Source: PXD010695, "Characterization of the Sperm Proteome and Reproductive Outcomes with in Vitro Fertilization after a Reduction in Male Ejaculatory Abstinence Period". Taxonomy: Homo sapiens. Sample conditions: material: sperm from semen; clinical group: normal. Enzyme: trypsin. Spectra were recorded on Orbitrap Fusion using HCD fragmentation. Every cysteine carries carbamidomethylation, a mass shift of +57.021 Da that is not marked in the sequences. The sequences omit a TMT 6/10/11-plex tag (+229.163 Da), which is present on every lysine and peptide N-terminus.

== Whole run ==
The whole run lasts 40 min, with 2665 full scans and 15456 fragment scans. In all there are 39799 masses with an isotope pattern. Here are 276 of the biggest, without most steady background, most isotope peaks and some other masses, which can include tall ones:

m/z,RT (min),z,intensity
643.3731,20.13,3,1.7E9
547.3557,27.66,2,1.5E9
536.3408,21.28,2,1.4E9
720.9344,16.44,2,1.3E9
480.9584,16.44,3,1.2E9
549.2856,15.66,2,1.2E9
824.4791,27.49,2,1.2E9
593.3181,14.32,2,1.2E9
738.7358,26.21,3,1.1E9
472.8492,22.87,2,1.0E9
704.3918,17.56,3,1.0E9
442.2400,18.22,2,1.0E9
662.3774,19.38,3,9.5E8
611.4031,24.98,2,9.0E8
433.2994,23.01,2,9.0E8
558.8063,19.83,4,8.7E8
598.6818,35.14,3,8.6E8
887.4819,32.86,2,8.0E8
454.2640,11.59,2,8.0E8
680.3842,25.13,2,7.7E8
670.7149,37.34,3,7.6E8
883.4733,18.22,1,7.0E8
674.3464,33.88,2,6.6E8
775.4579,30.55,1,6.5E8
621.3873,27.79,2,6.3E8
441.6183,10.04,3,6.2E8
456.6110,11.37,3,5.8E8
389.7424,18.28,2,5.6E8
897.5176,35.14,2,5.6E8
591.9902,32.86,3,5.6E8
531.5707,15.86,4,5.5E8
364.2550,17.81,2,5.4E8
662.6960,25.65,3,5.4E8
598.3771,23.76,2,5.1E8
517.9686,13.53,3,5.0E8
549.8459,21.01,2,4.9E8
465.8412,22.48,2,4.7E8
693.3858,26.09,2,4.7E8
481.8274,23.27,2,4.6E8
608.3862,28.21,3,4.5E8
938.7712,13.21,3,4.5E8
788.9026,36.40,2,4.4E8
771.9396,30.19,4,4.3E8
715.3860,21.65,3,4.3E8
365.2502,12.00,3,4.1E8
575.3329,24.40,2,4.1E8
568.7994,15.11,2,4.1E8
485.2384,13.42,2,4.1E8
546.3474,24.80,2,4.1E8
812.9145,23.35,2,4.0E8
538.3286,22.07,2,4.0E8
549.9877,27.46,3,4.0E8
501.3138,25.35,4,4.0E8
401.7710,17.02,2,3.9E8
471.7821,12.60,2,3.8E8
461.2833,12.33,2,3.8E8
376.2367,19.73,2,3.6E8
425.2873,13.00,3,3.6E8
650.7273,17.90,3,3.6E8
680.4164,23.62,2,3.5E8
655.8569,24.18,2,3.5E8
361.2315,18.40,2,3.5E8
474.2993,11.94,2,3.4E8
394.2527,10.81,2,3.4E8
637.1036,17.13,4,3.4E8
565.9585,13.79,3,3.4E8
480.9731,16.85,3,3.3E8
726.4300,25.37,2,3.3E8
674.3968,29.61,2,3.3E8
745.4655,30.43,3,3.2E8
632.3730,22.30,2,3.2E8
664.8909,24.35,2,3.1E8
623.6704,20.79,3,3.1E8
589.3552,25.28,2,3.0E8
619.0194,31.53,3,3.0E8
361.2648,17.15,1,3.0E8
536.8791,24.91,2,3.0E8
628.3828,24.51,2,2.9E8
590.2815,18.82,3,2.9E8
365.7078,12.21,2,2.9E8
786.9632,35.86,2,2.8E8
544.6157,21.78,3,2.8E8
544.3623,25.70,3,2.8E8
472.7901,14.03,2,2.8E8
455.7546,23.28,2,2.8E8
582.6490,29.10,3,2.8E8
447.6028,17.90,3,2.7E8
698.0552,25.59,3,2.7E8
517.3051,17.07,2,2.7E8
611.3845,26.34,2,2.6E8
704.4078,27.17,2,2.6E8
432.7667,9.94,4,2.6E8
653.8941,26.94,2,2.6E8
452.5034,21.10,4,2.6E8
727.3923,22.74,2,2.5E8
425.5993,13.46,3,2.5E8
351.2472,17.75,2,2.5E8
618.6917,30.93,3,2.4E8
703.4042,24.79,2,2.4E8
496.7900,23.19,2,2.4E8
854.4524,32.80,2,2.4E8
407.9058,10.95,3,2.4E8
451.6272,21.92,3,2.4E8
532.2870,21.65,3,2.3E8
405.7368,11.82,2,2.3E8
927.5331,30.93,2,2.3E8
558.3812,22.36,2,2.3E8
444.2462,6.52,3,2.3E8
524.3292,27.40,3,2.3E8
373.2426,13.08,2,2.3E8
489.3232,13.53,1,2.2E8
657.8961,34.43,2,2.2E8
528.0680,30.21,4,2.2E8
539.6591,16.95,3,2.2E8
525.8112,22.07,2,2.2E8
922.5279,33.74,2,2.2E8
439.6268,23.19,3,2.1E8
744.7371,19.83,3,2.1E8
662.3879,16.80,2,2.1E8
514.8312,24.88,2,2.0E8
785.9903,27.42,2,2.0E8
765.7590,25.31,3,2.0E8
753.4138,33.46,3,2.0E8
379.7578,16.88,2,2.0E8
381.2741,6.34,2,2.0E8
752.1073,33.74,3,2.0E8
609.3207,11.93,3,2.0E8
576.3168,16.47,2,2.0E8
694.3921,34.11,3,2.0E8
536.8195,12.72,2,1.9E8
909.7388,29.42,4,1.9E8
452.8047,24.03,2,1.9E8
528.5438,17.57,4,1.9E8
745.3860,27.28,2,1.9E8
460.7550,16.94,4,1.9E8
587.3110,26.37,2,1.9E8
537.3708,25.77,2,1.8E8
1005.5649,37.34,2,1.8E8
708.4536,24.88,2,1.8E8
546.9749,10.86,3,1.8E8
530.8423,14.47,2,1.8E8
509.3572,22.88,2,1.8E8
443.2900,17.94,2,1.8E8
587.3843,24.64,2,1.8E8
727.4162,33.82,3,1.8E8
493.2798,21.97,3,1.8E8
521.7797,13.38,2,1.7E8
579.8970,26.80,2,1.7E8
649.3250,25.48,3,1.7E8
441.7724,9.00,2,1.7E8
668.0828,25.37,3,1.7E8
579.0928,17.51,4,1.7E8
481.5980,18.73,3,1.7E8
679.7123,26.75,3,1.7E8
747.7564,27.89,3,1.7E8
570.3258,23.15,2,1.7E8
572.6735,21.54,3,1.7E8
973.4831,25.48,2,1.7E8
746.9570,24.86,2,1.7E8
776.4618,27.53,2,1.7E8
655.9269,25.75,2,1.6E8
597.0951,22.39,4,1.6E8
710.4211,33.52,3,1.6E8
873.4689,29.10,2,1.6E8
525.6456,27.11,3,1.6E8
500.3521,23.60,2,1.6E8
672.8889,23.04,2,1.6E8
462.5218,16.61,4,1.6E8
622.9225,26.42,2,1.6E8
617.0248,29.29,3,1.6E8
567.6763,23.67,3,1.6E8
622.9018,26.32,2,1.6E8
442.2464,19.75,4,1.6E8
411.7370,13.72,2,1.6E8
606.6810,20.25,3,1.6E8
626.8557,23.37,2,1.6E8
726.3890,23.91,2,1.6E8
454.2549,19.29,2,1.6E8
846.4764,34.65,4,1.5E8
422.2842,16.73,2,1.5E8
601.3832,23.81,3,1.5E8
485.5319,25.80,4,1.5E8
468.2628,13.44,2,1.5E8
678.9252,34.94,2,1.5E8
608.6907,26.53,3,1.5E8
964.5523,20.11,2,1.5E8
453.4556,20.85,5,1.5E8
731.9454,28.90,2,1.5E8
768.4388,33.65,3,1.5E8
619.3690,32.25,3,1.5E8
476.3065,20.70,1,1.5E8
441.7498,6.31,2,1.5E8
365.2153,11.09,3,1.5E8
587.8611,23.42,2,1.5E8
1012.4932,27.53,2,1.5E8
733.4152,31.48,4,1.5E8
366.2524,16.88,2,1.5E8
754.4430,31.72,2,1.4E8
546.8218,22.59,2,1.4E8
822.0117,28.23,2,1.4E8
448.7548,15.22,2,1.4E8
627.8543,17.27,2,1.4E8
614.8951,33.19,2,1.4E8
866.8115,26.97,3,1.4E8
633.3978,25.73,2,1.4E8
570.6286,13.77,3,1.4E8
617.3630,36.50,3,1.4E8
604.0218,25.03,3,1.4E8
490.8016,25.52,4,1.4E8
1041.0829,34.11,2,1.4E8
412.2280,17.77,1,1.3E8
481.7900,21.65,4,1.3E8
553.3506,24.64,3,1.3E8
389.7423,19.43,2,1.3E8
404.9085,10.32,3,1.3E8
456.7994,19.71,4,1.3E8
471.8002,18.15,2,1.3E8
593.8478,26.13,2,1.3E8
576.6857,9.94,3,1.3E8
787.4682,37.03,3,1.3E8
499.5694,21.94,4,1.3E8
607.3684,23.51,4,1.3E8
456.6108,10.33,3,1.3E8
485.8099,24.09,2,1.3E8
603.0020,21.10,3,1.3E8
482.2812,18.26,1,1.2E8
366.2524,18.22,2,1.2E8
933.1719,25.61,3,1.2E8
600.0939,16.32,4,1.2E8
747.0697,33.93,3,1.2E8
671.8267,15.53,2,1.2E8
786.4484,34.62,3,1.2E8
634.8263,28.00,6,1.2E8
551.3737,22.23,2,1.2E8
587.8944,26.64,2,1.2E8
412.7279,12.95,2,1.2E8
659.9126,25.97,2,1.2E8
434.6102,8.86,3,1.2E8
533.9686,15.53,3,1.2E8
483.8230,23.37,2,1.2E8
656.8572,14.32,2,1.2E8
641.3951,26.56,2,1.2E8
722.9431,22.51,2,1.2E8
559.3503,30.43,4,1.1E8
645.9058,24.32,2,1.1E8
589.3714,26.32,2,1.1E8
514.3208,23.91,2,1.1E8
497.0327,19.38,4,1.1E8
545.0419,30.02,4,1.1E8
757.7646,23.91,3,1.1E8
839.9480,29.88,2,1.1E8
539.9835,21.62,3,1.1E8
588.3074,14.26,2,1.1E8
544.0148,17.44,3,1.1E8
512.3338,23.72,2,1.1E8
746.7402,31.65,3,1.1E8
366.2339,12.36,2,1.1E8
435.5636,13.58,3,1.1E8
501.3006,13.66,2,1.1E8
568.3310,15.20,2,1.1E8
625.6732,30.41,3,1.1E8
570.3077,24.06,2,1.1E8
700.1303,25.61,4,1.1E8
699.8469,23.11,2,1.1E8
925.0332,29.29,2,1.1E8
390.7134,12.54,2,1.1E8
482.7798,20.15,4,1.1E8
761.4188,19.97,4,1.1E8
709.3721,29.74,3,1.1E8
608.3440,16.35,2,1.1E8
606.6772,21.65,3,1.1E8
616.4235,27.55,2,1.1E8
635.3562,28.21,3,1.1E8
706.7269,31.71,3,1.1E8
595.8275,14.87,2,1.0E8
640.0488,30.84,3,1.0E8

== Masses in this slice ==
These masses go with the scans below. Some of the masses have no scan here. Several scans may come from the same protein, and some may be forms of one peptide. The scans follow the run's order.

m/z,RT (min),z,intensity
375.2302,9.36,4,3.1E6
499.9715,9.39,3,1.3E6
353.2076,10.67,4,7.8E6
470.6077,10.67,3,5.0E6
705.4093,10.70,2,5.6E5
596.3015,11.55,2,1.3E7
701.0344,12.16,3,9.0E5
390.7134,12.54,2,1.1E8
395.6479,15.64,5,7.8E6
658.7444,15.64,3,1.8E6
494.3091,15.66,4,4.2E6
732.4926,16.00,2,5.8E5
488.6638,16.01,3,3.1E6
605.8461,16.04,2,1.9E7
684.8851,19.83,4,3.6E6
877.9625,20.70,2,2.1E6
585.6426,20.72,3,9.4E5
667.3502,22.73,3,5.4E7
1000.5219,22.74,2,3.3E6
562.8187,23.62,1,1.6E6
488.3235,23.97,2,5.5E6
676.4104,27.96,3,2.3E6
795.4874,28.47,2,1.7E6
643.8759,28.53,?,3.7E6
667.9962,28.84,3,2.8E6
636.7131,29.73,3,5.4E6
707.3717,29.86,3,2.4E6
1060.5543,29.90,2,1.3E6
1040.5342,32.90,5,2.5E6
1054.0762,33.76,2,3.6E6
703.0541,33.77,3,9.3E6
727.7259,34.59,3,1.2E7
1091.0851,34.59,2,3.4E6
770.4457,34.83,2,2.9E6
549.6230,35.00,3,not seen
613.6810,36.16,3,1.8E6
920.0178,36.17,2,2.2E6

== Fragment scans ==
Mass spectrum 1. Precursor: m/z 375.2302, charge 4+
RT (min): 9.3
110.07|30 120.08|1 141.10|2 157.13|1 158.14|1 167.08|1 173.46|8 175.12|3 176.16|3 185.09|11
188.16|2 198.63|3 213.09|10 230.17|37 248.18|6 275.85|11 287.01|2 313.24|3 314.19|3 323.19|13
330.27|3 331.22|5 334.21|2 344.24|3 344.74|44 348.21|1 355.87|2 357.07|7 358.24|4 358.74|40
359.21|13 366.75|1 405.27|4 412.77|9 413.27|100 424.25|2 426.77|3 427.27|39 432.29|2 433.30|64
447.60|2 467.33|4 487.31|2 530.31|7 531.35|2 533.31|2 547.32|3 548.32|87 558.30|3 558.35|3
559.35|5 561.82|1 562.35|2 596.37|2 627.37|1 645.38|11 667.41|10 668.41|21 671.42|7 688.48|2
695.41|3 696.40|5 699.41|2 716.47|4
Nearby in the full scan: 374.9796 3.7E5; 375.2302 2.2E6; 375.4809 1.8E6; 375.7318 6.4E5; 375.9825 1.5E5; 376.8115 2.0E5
Candidates: {"EKHPDGK": "99%"}
Assignments: 110.07 -> imm. H, 185.09 -> int PD-CO, 213.09 -> int PD, 230.17 -> intact tag, 314.19 -> y4-H2O++, 323.19 -> y4++, 331.22 -> a1+, 355.87 -> b5+++, 358.74 -> b2++, 359.21 -> b1+, 427.27 -> b3++, 433.30 -> y2+, 530.31 -> y3-H2O+, 533.31 -> b5++, 548.32 -> y3+, 561.82 -> b6++, 627.37 -> y4-H2O+, 645.38 -> y4+, 688.48 -> a2+, 716.47 -> b2+

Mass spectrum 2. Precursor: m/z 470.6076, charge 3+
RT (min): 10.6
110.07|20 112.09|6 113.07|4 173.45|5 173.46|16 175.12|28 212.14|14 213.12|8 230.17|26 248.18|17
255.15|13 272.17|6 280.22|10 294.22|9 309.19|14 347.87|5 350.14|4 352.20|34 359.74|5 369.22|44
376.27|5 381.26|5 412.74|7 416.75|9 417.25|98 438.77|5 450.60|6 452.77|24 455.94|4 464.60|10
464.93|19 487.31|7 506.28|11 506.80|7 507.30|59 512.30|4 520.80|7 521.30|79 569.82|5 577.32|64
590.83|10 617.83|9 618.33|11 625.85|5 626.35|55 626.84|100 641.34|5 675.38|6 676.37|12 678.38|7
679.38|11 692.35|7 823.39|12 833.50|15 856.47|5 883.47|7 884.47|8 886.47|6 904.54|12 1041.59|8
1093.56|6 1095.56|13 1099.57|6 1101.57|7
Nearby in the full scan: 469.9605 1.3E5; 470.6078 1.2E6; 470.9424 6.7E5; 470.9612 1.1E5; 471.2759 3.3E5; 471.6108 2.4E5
Candidates: {"KMDAHPPR": "99%"}
Assignments: 110.07 -> imm. H, 112.09 -> imm. R-NH3, 175.12 -> y1+, 230.17 -> intact tag, 255.15 -> y2-NH3+, 272.17 -> y2+, 294.22 -> b1++, 352.20 -> y3-NH3+, 359.74 -> b2++, 369.22 -> y3+, 417.25 -> b3++, 452.77 -> b4++, 464.60 -> p-H2O+++, 464.93 -> p-NH3+++, 506.28 -> y4+, 512.30 -> b5-H2O++, 521.30 -> b5++, 569.82 -> b6++, 577.32 -> y5+, 692.35 -> y6+, 823.39 -> y7+, 833.50 -> b3+, 904.54 -> b4+, 1041.59 -> b5+

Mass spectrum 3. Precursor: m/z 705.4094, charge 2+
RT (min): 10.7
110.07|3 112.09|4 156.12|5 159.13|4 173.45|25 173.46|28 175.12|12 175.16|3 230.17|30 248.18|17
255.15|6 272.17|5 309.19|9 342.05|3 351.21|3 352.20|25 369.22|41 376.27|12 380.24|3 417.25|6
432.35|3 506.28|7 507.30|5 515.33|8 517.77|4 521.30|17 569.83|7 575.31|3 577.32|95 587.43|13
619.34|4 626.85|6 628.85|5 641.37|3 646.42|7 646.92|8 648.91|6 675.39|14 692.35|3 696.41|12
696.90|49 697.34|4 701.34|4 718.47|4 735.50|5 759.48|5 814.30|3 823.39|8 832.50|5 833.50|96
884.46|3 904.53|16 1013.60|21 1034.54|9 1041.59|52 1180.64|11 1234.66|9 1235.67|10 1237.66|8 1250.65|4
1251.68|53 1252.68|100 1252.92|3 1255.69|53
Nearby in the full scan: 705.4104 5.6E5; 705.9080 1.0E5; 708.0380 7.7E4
The same neutral mass as scan 2, in a different charge state and at about the same time. The peaks in common include that scan's b6++, y1+, y2+, y3+, y4+, y5+, y6+ and y7+.
Candidates: {"KMDAHPPR": "99%"}
Assignments: 110.07 -> imm. H, 112.09 -> imm. R-NH3, 175.12 -> y1+, 230.17 -> intact tag, 255.15 -> y2-NH3+, 272.17 -> y2+, 351.21 -> y3-H2O+, 352.20 -> y3-NH3+, 369.22 -> y3+, 506.28 -> y4+, 521.30 -> b5++, 569.83 -> b6++, 577.32 -> y5+, 587.43 -> b1+, 692.35 -> y6+, 696.41 -> p-H2O++, 696.90 -> p-NH3++, 718.47 -> b2+, 823.39 -> y7+, 833.50 -> b3+, 904.53 -> b4+, 1013.60 -> a5+, 1041.59 -> b5+

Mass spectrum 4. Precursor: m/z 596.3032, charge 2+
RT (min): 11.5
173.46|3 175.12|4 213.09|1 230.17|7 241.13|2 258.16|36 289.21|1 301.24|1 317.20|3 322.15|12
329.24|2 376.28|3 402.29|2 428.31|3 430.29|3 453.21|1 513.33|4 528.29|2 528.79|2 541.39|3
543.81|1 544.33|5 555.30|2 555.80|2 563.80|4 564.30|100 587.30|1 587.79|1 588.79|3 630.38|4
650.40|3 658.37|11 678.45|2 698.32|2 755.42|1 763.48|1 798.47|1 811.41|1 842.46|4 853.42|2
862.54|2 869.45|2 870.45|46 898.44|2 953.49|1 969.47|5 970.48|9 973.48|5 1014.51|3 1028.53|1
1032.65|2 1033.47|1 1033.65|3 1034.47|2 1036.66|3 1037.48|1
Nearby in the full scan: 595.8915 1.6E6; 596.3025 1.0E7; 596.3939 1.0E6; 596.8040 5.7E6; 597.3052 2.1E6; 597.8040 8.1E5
Candidates: {"SINNPDM[Oxidation]R": "99%"}
Assignments: 175.12 -> y1+, 230.17 -> intact tag, 258.16 -> y2-CH4SO+, 289.21 -> a1+, 317.20 -> b1+, 322.15 -> y2+, 402.29 -> a2+, 430.29 -> b2+, 544.33 -> b3+, 564.30 -> p-CH4SO++, 587.30 -> p-H2O++, 587.79 -> p-NH3++, 630.38 -> a4+, 658.37 -> b4+, 698.32 -> y6-CH4SO+, 755.42 -> b5+, 811.41 -> y7-CH4SO+, 842.46 -> a6+, 853.42 -> b6-NH3+, 870.45 -> b6+, 953.49 -> b7-CH4SO+

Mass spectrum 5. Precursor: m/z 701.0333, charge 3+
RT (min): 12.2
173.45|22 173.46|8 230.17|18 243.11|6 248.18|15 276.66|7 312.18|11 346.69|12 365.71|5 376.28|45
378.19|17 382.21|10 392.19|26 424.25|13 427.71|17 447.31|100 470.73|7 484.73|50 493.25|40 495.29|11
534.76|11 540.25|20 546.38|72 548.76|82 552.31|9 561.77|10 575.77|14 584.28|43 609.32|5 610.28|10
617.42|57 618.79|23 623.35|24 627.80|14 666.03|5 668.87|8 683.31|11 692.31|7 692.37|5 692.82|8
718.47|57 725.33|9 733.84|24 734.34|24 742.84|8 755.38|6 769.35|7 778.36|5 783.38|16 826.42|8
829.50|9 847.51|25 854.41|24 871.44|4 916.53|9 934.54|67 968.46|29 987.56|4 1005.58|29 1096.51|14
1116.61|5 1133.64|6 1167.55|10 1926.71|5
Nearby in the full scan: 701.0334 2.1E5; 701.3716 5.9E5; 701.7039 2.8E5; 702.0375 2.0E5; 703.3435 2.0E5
Candidates: {"GHAGACANQASETAVAK": "99%"}
Assignments: 230.17 -> intact tag, 243.11 -> int NQ, 276.66 -> b4++, 312.18 -> b5++, 376.28 -> y1+, 392.19 -> b6++, 424.25 -> b2+, 427.71 -> b7++, 447.31 -> y2+, 484.73 -> b8++, 495.29 -> b3+, 540.25 -> b9-NH3++, 546.38 -> y3+, 548.76 -> b9++, 552.31 -> b4+, 575.77 -> b10-NH3++, 584.28 -> b10++, 617.42 -> y4+, 618.79 -> b11-H2O++, 623.35 -> b5+, 627.80 -> b11++, 683.31 -> b12-H2O++, 692.31 -> b12++, 692.82 -> b12++ isotope, 718.47 -> y5+, 733.84 -> b13-H2O++, 734.34 -> b13-H2O++ isotope, 742.84 -> b13++, 755.38 -> a6+, 769.35 -> b14-H2O++, 778.36 -> b14++, 783.38 -> b6+, 826.42 -> a7+, 829.50 -> y6-H2O+, 847.51 -> y6+, 854.41 -> b7+, 916.53 -> y7-H2O+, 934.54 -> y7+, 968.46 -> b8+, 987.56 -> y8-H2O+, 1005.58 -> y8+, 1096.51 -> b9+, 1116.61 -> y9-NH3+, 1133.64 -> y9+, 1167.55 -> b10+

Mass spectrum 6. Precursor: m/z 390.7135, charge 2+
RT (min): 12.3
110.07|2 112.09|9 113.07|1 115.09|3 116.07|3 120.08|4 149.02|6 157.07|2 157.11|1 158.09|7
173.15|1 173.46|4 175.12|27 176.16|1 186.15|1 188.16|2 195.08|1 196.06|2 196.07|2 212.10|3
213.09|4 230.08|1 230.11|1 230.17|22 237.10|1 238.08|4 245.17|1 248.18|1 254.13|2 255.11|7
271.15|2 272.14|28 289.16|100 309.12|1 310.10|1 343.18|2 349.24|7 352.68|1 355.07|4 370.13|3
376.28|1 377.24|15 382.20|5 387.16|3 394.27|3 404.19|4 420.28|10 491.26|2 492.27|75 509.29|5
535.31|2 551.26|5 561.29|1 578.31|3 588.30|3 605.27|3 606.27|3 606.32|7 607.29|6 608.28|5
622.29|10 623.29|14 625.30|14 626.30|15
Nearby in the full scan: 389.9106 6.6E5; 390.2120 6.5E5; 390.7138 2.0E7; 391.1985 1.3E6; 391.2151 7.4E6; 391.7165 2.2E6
Candidates: none found

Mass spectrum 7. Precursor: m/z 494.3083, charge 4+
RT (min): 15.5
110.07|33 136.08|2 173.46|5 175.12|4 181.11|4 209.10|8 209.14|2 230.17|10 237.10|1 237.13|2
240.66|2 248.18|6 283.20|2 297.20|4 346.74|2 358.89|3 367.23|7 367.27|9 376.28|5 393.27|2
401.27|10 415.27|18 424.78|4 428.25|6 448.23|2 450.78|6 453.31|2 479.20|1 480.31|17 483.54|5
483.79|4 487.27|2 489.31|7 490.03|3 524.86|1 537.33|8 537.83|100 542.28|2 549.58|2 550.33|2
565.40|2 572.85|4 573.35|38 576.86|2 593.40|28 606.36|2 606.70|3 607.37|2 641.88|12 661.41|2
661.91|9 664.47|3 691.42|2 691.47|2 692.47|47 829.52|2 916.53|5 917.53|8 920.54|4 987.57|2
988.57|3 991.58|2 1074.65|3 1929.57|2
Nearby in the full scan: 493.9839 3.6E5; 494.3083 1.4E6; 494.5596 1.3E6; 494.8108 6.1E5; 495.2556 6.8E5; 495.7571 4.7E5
Candidates: {"HLLVHAPEDKK": "99%"}
Assignments: 110.07 -> imm. H, 181.11 -> int HA-CO, 209.10 -> int HA, 209.14 -> int VH-CO, 230.17 -> intact tag, 237.13 -> int VH, 240.66 -> b2++, 297.20 -> b3++, 346.74 -> b4++, 358.89 -> y5+++, 367.23 -> b1+, 367.27 -> y2++, 376.28 -> y1+, 415.27 -> b5++, 424.78 -> y3++, 428.25 -> y7+++, 450.78 -> b6++, 480.31 -> b2+, 489.31 -> y4++, 537.83 -> y5++, 565.40 -> a3+, 573.35 -> y6++, 593.40 -> b3+, 641.88 -> y7++, 664.47 -> a4+, 691.42 -> y8++, 692.47 -> b4+, 829.52 -> b5+, 1074.65 -> y5+

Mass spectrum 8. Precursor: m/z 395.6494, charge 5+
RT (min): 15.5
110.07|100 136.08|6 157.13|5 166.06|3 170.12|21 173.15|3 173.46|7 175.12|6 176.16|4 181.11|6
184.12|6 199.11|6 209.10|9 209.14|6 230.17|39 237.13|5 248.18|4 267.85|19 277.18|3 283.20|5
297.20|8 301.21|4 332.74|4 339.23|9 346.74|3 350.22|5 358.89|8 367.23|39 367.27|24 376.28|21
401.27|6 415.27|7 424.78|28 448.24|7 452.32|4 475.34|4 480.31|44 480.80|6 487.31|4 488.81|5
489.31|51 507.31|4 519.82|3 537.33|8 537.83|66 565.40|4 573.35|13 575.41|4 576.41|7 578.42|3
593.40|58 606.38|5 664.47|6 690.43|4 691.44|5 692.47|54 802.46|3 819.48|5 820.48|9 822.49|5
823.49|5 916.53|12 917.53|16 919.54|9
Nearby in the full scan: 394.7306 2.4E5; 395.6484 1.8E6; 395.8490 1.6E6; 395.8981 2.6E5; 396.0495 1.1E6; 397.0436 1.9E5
The same neutral mass as scan 7, at another charge and at about the same time. The peaks in common include that scan's b5++, y1+, y2++, y3++, y4++, y5++, y5+++ and y6++.
Candidates: {"HLLVHAPEDKK": "99%"}
Assignments: 110.07 -> imm. H, 181.11 -> int HA-CO, 184.12 -> b1++, 209.10 -> int HA, 209.14 -> int VH-CO, 230.17 -> intact tag, 237.13 -> int VH, 277.18 -> b5+++, 297.20 -> b3++, 339.23 -> a1+, 346.74 -> b4++, 350.22 -> int LVH, 358.89 -> y5+++, 367.23 -> b1+, 367.27 -> y2++, 376.28 -> y1+, 415.27 -> b5++, 424.78 -> y3++, 452.32 -> a2+, 480.31 -> b2+, 489.31 -> y4++, 537.83 -> y5++, 565.40 -> a3+, 573.35 -> y6++, 593.40 -> b3+, 664.47 -> a4+, 692.47 -> b4+

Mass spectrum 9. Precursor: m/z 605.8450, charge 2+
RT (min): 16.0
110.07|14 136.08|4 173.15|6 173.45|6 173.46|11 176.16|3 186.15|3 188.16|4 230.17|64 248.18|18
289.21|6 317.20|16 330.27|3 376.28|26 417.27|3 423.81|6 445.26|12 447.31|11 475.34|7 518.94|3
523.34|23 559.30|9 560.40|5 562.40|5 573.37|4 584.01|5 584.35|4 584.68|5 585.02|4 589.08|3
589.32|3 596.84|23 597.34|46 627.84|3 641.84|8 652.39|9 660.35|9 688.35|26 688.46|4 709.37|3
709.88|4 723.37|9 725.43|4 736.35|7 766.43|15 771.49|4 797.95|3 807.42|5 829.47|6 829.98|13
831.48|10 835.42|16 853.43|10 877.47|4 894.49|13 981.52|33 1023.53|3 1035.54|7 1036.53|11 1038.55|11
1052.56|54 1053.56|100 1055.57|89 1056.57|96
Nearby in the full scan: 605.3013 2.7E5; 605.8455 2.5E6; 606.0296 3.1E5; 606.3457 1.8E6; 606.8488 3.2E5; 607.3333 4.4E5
Candidates: not identified

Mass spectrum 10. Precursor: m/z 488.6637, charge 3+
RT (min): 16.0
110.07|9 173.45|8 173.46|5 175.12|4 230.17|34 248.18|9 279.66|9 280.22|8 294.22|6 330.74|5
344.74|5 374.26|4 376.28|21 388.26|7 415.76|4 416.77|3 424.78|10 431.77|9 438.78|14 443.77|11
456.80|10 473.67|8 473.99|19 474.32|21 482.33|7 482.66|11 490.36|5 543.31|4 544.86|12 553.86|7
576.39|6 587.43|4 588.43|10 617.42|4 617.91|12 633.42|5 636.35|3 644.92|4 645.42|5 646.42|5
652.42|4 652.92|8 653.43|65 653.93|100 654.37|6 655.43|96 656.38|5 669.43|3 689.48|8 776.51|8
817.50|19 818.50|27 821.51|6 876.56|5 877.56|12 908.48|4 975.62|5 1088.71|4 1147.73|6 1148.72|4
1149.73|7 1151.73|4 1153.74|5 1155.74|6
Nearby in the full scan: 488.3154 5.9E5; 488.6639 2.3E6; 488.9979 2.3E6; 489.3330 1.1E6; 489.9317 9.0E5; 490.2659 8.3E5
Candidates: {"KTSTVLK": "99%"}
Assignments: 230.17 -> intact tag, 294.22 -> b1++, 344.74 -> b2++, 376.28 -> y1+, 388.26 -> b3++, 438.78 -> b4++, 482.66 -> p-H2O+++, 544.86 -> b6++, 587.43 -> b1+, 588.43 -> y3+, 689.48 -> y4+, 776.51 -> y5+, 876.56 -> b4+, 877.56 -> y6+, 975.62 -> b5+, 1088.71 -> b6+

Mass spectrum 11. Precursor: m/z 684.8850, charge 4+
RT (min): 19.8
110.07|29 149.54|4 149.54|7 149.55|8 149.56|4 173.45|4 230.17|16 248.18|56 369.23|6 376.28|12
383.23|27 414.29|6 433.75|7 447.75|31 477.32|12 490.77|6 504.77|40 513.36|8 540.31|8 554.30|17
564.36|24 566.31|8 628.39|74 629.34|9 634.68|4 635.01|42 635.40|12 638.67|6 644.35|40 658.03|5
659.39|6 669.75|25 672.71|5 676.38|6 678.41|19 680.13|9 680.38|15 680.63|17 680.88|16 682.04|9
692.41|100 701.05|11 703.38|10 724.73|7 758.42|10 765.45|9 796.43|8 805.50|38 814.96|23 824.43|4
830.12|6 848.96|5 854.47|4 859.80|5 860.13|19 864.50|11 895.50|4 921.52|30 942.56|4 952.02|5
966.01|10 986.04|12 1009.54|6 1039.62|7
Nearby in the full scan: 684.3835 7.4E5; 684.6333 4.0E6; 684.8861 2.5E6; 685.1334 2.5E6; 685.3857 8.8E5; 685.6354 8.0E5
Candidates: not identified

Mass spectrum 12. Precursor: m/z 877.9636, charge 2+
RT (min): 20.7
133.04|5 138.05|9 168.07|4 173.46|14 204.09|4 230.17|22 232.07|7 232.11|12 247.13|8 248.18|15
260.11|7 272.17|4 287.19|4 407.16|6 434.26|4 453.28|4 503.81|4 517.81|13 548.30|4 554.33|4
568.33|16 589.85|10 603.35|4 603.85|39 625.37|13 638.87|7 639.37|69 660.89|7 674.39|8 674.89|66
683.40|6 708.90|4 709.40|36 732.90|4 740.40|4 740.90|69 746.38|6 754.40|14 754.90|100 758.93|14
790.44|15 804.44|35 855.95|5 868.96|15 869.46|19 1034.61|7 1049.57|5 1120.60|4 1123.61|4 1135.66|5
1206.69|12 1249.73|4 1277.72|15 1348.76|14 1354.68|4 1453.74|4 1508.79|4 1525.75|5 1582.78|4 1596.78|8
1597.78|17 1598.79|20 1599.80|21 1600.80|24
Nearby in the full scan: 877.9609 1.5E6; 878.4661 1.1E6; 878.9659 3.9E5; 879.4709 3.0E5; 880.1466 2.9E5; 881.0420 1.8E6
Candidates: {"GFNKETAAACVE": "99%"}
Assignments: 133.04 -> imm. C(cam), 230.17 -> intact tag, 232.07 -> int AC, 232.11 -> int CV-CO, 247.13 -> y2+, 260.11 -> int CV, 287.19 -> b1+, 407.16 -> y3+, 434.26 -> b2+, 548.30 -> b3+, 568.33 -> b6++, 603.85 -> b7++, 639.37 -> b8++, 674.89 -> b9++, 746.38 -> b10-NH3++, 754.90 -> b10++, 804.44 -> b11++, 868.96 -> p-H2O++, 869.46 -> p-NH3++, 1034.61 -> b5+, 1135.66 -> b6+, 1206.69 -> b7+, 1249.73 -> a8+, 1277.72 -> b8+, 1348.76 -> b9+, 1508.79 -> b10+

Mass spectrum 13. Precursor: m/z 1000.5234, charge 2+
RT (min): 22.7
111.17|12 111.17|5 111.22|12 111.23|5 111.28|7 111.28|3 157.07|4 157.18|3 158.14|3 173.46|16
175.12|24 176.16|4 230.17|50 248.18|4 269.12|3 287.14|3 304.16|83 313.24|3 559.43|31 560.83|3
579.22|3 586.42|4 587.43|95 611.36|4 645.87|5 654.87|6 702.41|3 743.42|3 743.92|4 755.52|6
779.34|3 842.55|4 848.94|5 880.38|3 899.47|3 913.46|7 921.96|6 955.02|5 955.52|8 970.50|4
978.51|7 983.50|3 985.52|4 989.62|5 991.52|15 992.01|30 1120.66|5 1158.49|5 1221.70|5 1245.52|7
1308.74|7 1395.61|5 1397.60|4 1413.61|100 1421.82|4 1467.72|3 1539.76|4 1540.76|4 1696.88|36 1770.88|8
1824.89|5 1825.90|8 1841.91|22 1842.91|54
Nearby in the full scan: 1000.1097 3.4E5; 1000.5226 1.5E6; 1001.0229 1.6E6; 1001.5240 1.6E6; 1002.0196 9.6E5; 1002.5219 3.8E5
Candidates: {"KPASFMTSICDER": "99%"}
Assignments: 175.12 -> y1+, 230.17 -> intact tag, 287.14 -> y2-NH3+, 304.16 -> y2+, 559.43 -> a1+, 560.83 -> b6++, 579.22 -> y4+, 587.43 -> b1+, 611.36 -> b7++, 645.87 -> b8-H2O++, 654.87 -> b8++, 702.41 -> b9-H2O++, 755.52 -> b3+, 779.34 -> y6+, 842.55 -> b4+, 848.94 -> b11++, 880.38 -> y7+, 989.62 -> b5+, 991.52 -> p-H2O++, 992.01 -> p-NH3++, 1120.66 -> b6+, 1158.49 -> y9+, 1221.70 -> b7+, 1245.52 -> y10+, 1308.74 -> b8+, 1395.61 -> y12-H2O+, 1413.61 -> y12+, 1421.82 -> b9+, 1696.88 -> b11+

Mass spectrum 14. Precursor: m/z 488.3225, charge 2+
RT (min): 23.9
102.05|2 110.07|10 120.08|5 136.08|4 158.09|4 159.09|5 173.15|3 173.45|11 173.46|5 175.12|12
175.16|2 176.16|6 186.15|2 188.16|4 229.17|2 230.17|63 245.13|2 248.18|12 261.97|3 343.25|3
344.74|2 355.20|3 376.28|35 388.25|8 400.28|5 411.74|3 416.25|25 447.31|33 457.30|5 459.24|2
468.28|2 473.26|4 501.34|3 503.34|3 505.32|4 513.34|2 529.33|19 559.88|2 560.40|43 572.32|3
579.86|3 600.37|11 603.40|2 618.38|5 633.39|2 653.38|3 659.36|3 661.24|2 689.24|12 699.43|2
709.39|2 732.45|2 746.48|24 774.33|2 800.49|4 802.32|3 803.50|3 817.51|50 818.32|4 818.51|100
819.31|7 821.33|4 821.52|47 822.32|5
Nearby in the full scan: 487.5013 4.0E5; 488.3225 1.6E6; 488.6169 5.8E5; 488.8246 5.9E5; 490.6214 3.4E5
Candidates: unknown

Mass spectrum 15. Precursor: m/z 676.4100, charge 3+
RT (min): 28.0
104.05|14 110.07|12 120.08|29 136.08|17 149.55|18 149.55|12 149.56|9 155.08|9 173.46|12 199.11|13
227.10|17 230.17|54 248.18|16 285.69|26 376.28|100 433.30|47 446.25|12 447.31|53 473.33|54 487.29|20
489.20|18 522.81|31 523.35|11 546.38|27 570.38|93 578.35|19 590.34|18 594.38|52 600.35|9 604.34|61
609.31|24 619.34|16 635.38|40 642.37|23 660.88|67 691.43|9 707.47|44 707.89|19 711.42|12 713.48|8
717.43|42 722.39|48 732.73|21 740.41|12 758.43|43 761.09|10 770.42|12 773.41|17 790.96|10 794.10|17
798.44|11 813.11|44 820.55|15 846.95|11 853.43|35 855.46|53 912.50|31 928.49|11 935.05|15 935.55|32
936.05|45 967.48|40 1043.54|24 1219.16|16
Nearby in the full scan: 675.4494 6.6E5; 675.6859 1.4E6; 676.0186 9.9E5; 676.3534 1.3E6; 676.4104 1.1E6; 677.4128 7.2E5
Candidates: {"QKEEAYLLFAK": "99%"}
Assignments: 120.08 -> imm. F, 136.08 -> imm. Y, 230.17 -> intact tag, 376.28 -> y1+, 447.31 -> y2+, 487.29 -> b4++, 522.81 -> b5++, 594.38 -> y3+, 604.34 -> b6++, 660.88 -> b7++, 707.47 -> y4+, 717.43 -> b8++, 790.96 -> b9++, 820.55 -> y5+

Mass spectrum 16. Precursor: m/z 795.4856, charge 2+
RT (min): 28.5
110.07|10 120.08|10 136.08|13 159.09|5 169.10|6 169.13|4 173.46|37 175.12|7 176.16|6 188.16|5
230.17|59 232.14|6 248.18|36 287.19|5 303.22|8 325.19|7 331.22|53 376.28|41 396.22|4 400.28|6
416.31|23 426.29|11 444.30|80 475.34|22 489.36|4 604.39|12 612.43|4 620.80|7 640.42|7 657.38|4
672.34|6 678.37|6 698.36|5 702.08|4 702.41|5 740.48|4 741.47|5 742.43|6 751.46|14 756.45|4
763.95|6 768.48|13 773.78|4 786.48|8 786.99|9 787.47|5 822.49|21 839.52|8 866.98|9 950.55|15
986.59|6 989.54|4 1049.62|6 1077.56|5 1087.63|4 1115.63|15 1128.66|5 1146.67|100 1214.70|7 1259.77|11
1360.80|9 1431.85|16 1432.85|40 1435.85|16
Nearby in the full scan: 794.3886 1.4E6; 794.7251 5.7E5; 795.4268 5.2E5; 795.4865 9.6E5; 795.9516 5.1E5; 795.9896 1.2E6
Candidates: {"TIPVQAFEVK": "99%"}
Assignments: 120.08 -> imm. F, 230.17 -> intact tag, 303.22 -> a1+, 325.19 -> int PVQ, 331.22 -> b1+, 376.28 -> y1+, 396.22 -> int PVQA, 416.31 -> a2+, 426.29 -> b2-H2O+, 444.30 -> b2+, 475.34 -> y2+, 604.39 -> y3+, 612.43 -> a4+, 640.42 -> b4+, 672.34 -> int PVQAFE, 740.48 -> a5+, 751.46 -> y4+, 768.48 -> b5+, 786.48 -> p-H2O++, 786.99 -> p-H2O++ isotope, 822.49 -> y5+, 839.52 -> b6+, 950.55 -> y6+, 986.59 -> b7+, 1049.62 -> y7+, 1087.63 -> a8+, 1115.63 -> b8+, 1128.66 -> y8-H2O+, 1146.67 -> y8+, 1214.70 -> b9+, 1259.77 -> y9+

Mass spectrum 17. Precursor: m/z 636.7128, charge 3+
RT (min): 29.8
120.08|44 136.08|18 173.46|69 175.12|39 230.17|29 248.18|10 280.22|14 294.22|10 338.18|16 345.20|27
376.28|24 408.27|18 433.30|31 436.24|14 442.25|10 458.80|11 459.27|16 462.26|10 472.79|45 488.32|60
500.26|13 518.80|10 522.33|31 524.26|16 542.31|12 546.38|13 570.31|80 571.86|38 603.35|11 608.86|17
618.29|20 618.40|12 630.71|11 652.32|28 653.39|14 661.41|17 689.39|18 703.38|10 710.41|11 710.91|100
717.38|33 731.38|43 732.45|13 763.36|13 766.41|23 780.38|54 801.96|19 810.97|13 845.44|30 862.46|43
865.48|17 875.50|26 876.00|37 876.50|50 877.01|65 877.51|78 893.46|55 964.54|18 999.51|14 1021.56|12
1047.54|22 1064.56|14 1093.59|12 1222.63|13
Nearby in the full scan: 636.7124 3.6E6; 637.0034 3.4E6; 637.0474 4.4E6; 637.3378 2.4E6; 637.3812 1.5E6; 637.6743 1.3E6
Candidates: {"KVEEVVYDLSIR": "99%"}
Assignments: 136.08 -> imm. Y, 175.12 -> y1+, 230.17 -> intact tag, 294.22 -> b1++, 408.27 -> b3++, 472.79 -> b4++, 488.32 -> y4+, 522.33 -> b5++, 571.86 -> b6++, 603.35 -> y5+, 630.71 -> p-H2O+++, 653.39 -> b7++, 710.91 -> b8++, 766.41 -> y6+, 801.96 -> b10-H2O++, 810.97 -> b10++, 865.48 -> y7+, 964.54 -> y8+, 1093.59 -> y9+, 1222.63 -> y10+

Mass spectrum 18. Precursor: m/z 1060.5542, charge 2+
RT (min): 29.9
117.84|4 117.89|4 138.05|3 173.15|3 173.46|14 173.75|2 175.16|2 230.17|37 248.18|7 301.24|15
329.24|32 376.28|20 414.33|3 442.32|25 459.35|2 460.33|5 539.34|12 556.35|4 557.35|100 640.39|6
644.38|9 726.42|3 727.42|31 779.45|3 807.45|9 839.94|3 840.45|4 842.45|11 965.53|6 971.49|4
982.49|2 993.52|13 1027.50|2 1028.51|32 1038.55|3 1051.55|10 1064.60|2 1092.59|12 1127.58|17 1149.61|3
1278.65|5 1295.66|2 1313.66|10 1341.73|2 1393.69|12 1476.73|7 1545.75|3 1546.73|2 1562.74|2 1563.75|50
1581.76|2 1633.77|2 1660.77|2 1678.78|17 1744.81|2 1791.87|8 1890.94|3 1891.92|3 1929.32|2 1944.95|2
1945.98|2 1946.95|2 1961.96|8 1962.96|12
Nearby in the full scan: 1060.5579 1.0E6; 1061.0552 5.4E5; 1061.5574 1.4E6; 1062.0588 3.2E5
Candidates: {"VLN[Deamidated]SYWVGEDSTYK": "99%"}
Assignments: 230.17 -> intact tag, 301.24 -> a1+, 329.24 -> b1+, 376.28 -> y1+, 414.33 -> a2+, 442.32 -> b2+, 539.34 -> y2+, 557.35 -> b3+, 640.39 -> y3+, 644.38 -> b4+, 727.42 -> y4+, 779.45 -> a5+, 807.45 -> b5+, 842.45 -> y5+, 965.53 -> a6+, 971.49 -> y6+, 993.52 -> b6+, 1028.51 -> y7+, 1051.55 -> p-H2O++, 1064.60 -> a7+, 1092.59 -> b7+, 1127.58 -> y8+, 1149.61 -> b8+, 1278.65 -> b9+, 1295.66 -> y9-H2O+, 1313.66 -> y9+, 1393.69 -> b10+, 1476.73 -> y10+, 1545.75 -> y11-H2O+, 1546.73 -> y11-NH3+, 1563.75 -> y11+, 1581.76 -> b12+, 1660.77 -> y12-H2O+, 1678.78 -> y12+, 1744.81 -> b13+, 1791.87 -> y13+

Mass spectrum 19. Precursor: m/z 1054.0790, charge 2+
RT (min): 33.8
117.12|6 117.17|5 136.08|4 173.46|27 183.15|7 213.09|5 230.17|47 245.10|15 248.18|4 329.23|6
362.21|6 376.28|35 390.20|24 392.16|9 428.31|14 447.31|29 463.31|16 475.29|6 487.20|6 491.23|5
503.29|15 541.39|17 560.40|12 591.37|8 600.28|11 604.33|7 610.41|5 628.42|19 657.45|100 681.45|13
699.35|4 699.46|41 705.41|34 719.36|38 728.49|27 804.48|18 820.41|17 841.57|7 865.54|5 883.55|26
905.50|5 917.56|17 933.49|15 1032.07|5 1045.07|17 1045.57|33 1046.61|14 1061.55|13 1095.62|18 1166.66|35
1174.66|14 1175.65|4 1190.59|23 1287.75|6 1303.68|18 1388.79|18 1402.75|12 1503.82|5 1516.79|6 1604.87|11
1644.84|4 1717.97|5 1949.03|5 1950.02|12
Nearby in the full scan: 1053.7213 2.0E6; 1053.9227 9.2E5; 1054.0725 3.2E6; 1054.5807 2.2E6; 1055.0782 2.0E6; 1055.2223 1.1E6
Candidates: {"CITDTLQELVNQSK": "99%"}
Assignments: 230.17 -> intact tag, 362.21 -> a1+, 376.28 -> y1+, 390.20 -> b1+, 463.31 -> y2+, 475.29 -> a2+, 503.29 -> b2+, 591.37 -> y3+, 604.33 -> b3+, 705.41 -> y4+, 719.36 -> b4+, 804.48 -> y5+, 820.41 -> b5+, 905.50 -> a6+, 917.56 -> y6+, 933.49 -> b6+, 1045.07 -> p-H2O++, 1045.57 -> p-NH3++, 1046.61 -> y7+, 1061.55 -> b7+, 1174.66 -> y8+, 1190.59 -> b8+, 1287.75 -> y9+, 1303.68 -> b9+, 1388.79 -> y10+, 1402.75 -> b10+, 1503.82 -> y11+, 1516.79 -> b11+, 1604.87 -> y12+, 1644.84 -> b12+, 1717.97 -> y13+

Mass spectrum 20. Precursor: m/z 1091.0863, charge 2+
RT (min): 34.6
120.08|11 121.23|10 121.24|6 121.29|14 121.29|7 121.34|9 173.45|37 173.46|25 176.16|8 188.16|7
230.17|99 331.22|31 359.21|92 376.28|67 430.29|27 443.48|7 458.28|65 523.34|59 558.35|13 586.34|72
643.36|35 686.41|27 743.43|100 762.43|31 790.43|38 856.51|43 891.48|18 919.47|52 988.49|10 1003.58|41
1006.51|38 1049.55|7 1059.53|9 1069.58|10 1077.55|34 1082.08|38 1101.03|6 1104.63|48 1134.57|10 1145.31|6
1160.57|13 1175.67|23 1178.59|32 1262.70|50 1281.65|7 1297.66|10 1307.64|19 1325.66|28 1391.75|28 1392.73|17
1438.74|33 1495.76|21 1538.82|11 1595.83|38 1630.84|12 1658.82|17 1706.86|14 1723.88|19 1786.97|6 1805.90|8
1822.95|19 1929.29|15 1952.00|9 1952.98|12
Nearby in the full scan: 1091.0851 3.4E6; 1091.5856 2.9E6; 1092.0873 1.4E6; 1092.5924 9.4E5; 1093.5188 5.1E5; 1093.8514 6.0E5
Candidates: {"EVQGFESATFLGYFK": "99%"}
Assignments: 120.08 -> imm. F, 230.17 -> intact tag, 331.22 -> a1+, 359.21 -> b1+, 376.28 -> y1+, 430.29 -> a2+, 458.28 -> b2+, 523.34 -> y2+, 558.35 -> a3+, 586.34 -> b3+, 643.36 -> b4+, 686.41 -> y3+, 743.43 -> y4+, 762.43 -> a5+, 790.43 -> b5+, 856.51 -> y5+, 891.48 -> a6+, 919.47 -> b6+, 988.49 -> b7-H2O+, 1003.58 -> y6+, 1006.51 -> b7+, 1049.55 -> a8+, 1059.53 -> b8-H2O+, 1077.55 -> b8+, 1082.08 -> p-H2O++, 1104.63 -> y7+, 1160.57 -> b9-H2O+, 1175.67 -> y8+, 1178.59 -> b9+, 1262.70 -> y9+, 1297.66 -> a10+, 1307.64 -> b10-H2O+, 1325.66 -> b10+, 1391.75 -> y10+, 1438.74 -> b11+, 1495.76 -> b12+, 1538.82 -> y11+, 1595.83 -> y12+, 1630.84 -> a13+, 1658.82 -> b13+, 1706.86 -> y13-NH3+, 1723.88 -> y13+, 1805.90 -> b14+, 1822.95 -> y14+

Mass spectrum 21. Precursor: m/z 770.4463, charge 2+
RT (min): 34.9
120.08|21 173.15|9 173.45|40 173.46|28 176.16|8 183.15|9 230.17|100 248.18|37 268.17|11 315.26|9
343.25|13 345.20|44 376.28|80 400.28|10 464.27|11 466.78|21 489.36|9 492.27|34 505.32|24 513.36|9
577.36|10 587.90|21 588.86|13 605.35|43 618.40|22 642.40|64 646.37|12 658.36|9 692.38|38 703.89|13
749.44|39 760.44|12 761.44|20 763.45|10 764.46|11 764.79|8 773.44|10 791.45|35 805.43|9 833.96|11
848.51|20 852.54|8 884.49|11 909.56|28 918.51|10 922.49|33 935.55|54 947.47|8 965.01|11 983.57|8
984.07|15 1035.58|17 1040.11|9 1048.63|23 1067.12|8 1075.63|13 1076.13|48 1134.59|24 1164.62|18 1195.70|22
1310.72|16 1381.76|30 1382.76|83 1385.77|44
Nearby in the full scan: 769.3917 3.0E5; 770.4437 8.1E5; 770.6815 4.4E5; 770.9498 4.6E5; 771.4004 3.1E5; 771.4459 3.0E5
Candidates: {"DFLSVMLEK": "99%"}
Assignments: 120.08 -> imm. F, 230.17 -> intact tag, 345.20 -> b1+, 376.28 -> y1+, 464.27 -> a2+, 492.27 -> b2+, 505.32 -> y2+, 577.36 -> a3+, 605.35 -> b3+, 618.40 -> y3+, 692.38 -> b4+, 749.44 -> y4+, 761.44 -> p-H2O++, 763.45 -> a5+, 773.44 -> b5-H2O+, 791.45 -> b5+, 848.51 -> y5+, 918.51 -> y6-NH3+, 922.49 -> b6+, 935.55 -> y6+, 1035.58 -> b7+, 1048.63 -> y7+, 1164.62 -> b8+, 1195.70 -> y8+

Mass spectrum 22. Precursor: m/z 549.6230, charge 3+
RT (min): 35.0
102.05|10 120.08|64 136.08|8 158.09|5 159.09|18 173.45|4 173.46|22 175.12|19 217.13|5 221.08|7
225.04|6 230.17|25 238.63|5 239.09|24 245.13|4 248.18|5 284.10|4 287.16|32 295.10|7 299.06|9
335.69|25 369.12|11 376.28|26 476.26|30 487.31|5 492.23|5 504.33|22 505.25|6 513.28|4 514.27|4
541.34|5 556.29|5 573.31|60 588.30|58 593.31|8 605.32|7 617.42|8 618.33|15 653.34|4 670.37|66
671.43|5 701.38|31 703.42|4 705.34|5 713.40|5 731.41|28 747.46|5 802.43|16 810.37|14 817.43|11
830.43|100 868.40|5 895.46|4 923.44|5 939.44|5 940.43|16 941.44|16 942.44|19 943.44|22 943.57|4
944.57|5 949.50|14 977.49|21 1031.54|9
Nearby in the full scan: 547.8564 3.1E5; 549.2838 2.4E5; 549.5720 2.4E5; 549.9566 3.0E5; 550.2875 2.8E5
Candidates: {"WGDIEFPPPFGR": "99%"}
Assignments: 102.05 -> imm. E, 120.08 -> imm. F, 158.09 -> y1-NH3+, 159.09 -> imm. W, 175.12 -> y1+, 217.13 -> int FP-CO, 230.17 -> intact tag, 238.63 -> y4++, 245.13 -> int FP, 287.16 -> y5++, 335.69 -> y6++, 476.26 -> y4+, 556.29 -> y5-NH3+, 573.31 -> y5+, 588.30 -> b3+, 653.34 -> y6-NH3+, 670.37 -> y6+, 701.38 -> b4+, 802.43 -> a5+, 817.43 -> y7+, 830.43 -> b5+, 949.50 -> a6+, 977.49 -> b6+

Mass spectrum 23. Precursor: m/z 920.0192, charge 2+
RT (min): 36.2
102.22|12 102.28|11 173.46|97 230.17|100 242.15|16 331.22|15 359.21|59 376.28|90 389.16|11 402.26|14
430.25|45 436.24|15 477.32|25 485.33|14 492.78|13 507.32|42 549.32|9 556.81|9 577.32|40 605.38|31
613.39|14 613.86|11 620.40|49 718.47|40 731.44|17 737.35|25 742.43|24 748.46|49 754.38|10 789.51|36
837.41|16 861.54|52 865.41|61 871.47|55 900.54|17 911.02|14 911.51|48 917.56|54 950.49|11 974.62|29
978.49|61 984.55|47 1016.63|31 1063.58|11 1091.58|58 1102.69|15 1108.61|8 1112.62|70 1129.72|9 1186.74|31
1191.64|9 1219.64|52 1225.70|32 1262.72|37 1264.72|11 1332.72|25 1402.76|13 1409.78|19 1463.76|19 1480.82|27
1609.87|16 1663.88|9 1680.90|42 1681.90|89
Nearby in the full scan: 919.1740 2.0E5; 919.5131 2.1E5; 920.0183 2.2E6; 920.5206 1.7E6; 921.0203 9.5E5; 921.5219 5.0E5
Candidates: {"EAFCQLLQLMK": "99%"}
Assignments: 230.17 -> intact tag, 242.15 -> int QL, 331.22 -> a1+, 359.21 -> b1+, 376.28 -> y1+, 402.26 -> a2+, 430.25 -> b2+, 507.32 -> y2+, 549.32 -> a3+, 577.32 -> b3+, 620.40 -> y3+, 731.44 -> y4-NH3+, 737.35 -> b4+, 748.46 -> y4+, 837.41 -> a5+, 861.54 -> y5+, 865.41 -> b5+, 911.02 -> p-H2O++, 911.51 -> p-NH3++, 950.49 -> a6+, 974.62 -> y6+, 978.49 -> b6+, 1063.58 -> a7+, 1091.58 -> b7+, 1102.69 -> y7+, 1191.64 -> a8+, 1219.64 -> b8+, 1262.72 -> y8+, 1332.72 -> b9+, 1409.78 -> y9+, 1463.76 -> b10+, 1480.82 -> y10+

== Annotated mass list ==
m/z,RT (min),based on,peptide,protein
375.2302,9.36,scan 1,EKHPDGK,ACLY
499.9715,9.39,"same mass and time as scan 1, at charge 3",EKHPDGK,ACLY
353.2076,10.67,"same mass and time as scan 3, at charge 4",KMDAHPPR,GSN
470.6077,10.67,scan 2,KMDAHPPR,GSN
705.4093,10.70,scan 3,KMDAHPPR,GSN
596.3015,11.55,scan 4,SINNPDM[Oxidation]R,ACLY
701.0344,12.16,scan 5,GHAGACANQASETAVAK,ACLY
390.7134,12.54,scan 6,unknown,-
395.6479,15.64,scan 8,HLLVHAPEDKK,ACLY
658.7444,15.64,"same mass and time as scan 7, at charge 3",HLLVHAPEDKK,ACLY
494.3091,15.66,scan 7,HLLVHAPEDKK,ACLY
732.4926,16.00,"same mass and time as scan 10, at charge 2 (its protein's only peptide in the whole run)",KTSTVLK,GEMIN4 (rests on one peptide)
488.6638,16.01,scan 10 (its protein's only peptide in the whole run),KTSTVLK,GEMIN4 (rests on one peptide)
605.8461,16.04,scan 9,unknown,-
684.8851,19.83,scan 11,unknown,-
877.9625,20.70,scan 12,GFNKETAAACVE,TSN
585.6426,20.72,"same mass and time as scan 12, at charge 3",GFNKETAAACVE,TSN
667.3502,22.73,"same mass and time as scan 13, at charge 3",KPASFMTSICDER,ACLY
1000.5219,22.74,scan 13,KPASFMTSICDER,ACLY
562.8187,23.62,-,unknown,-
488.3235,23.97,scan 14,unknown,-
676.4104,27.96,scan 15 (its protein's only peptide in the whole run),QKEEAYLLFAK,SEL1L2 (rests on one peptide)
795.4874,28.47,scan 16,TIPVQAFEVK,INPPL1
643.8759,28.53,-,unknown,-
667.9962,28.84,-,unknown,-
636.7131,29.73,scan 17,KVEEVVYDLSIR,TSN
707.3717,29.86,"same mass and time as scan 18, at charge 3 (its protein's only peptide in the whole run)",VLN[Deamidated]SYWVGEDSTYK,RPL15 (rests on one peptide)
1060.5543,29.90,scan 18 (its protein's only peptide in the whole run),VLN[Deamidated]SYWVGEDSTYK,RPL15 (rests on one peptide)
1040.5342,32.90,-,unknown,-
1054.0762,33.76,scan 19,CITDTLQELVNQSK,NUP155
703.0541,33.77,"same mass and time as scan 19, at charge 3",CITDTLQELVNQSK,NUP155
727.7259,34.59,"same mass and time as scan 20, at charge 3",EVQGFESATFLGYFK,GSN
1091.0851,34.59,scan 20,EVQGFESATFLGYFK,GSN
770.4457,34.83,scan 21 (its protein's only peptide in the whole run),DFLSVMLEK,GSTK1 (rests on one peptide)
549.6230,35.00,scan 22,WGDIEFPPPFGR,ACLY
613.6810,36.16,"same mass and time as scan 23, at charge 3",EAFCQLLQLMK,INPPL1
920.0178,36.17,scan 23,EAFCQLLQLMK,INPPL1

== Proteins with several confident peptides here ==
- Scans 1, 4, 5, 7, 8, 13 and 22: 6 peptides of ATP-citrate synthase (ACLY, P53396). These scans cover residues 168-178, 233-244, 330-336, 759-775, 836-848 and 979-986 of its 1101 residues.
- Scans 2, 3 and 20: 2 peptides of Gelsolin (GSN, P06396). These scans cover residues 148-162 and 661-668 of its 782 residues.
- Scans 12 and 17: 2 peptides of Translin (TSN, Q15631). These scans cover residues 204-227 of its 228 residues.
- Scans 16 and 23: 2 peptides of Phosphatidylinositol 3,4,5-trisphosphate 5-phosphatase 2 (INPPL1, O15357). These scans cover residues 306-315 and 402-412 of its 1258 residues.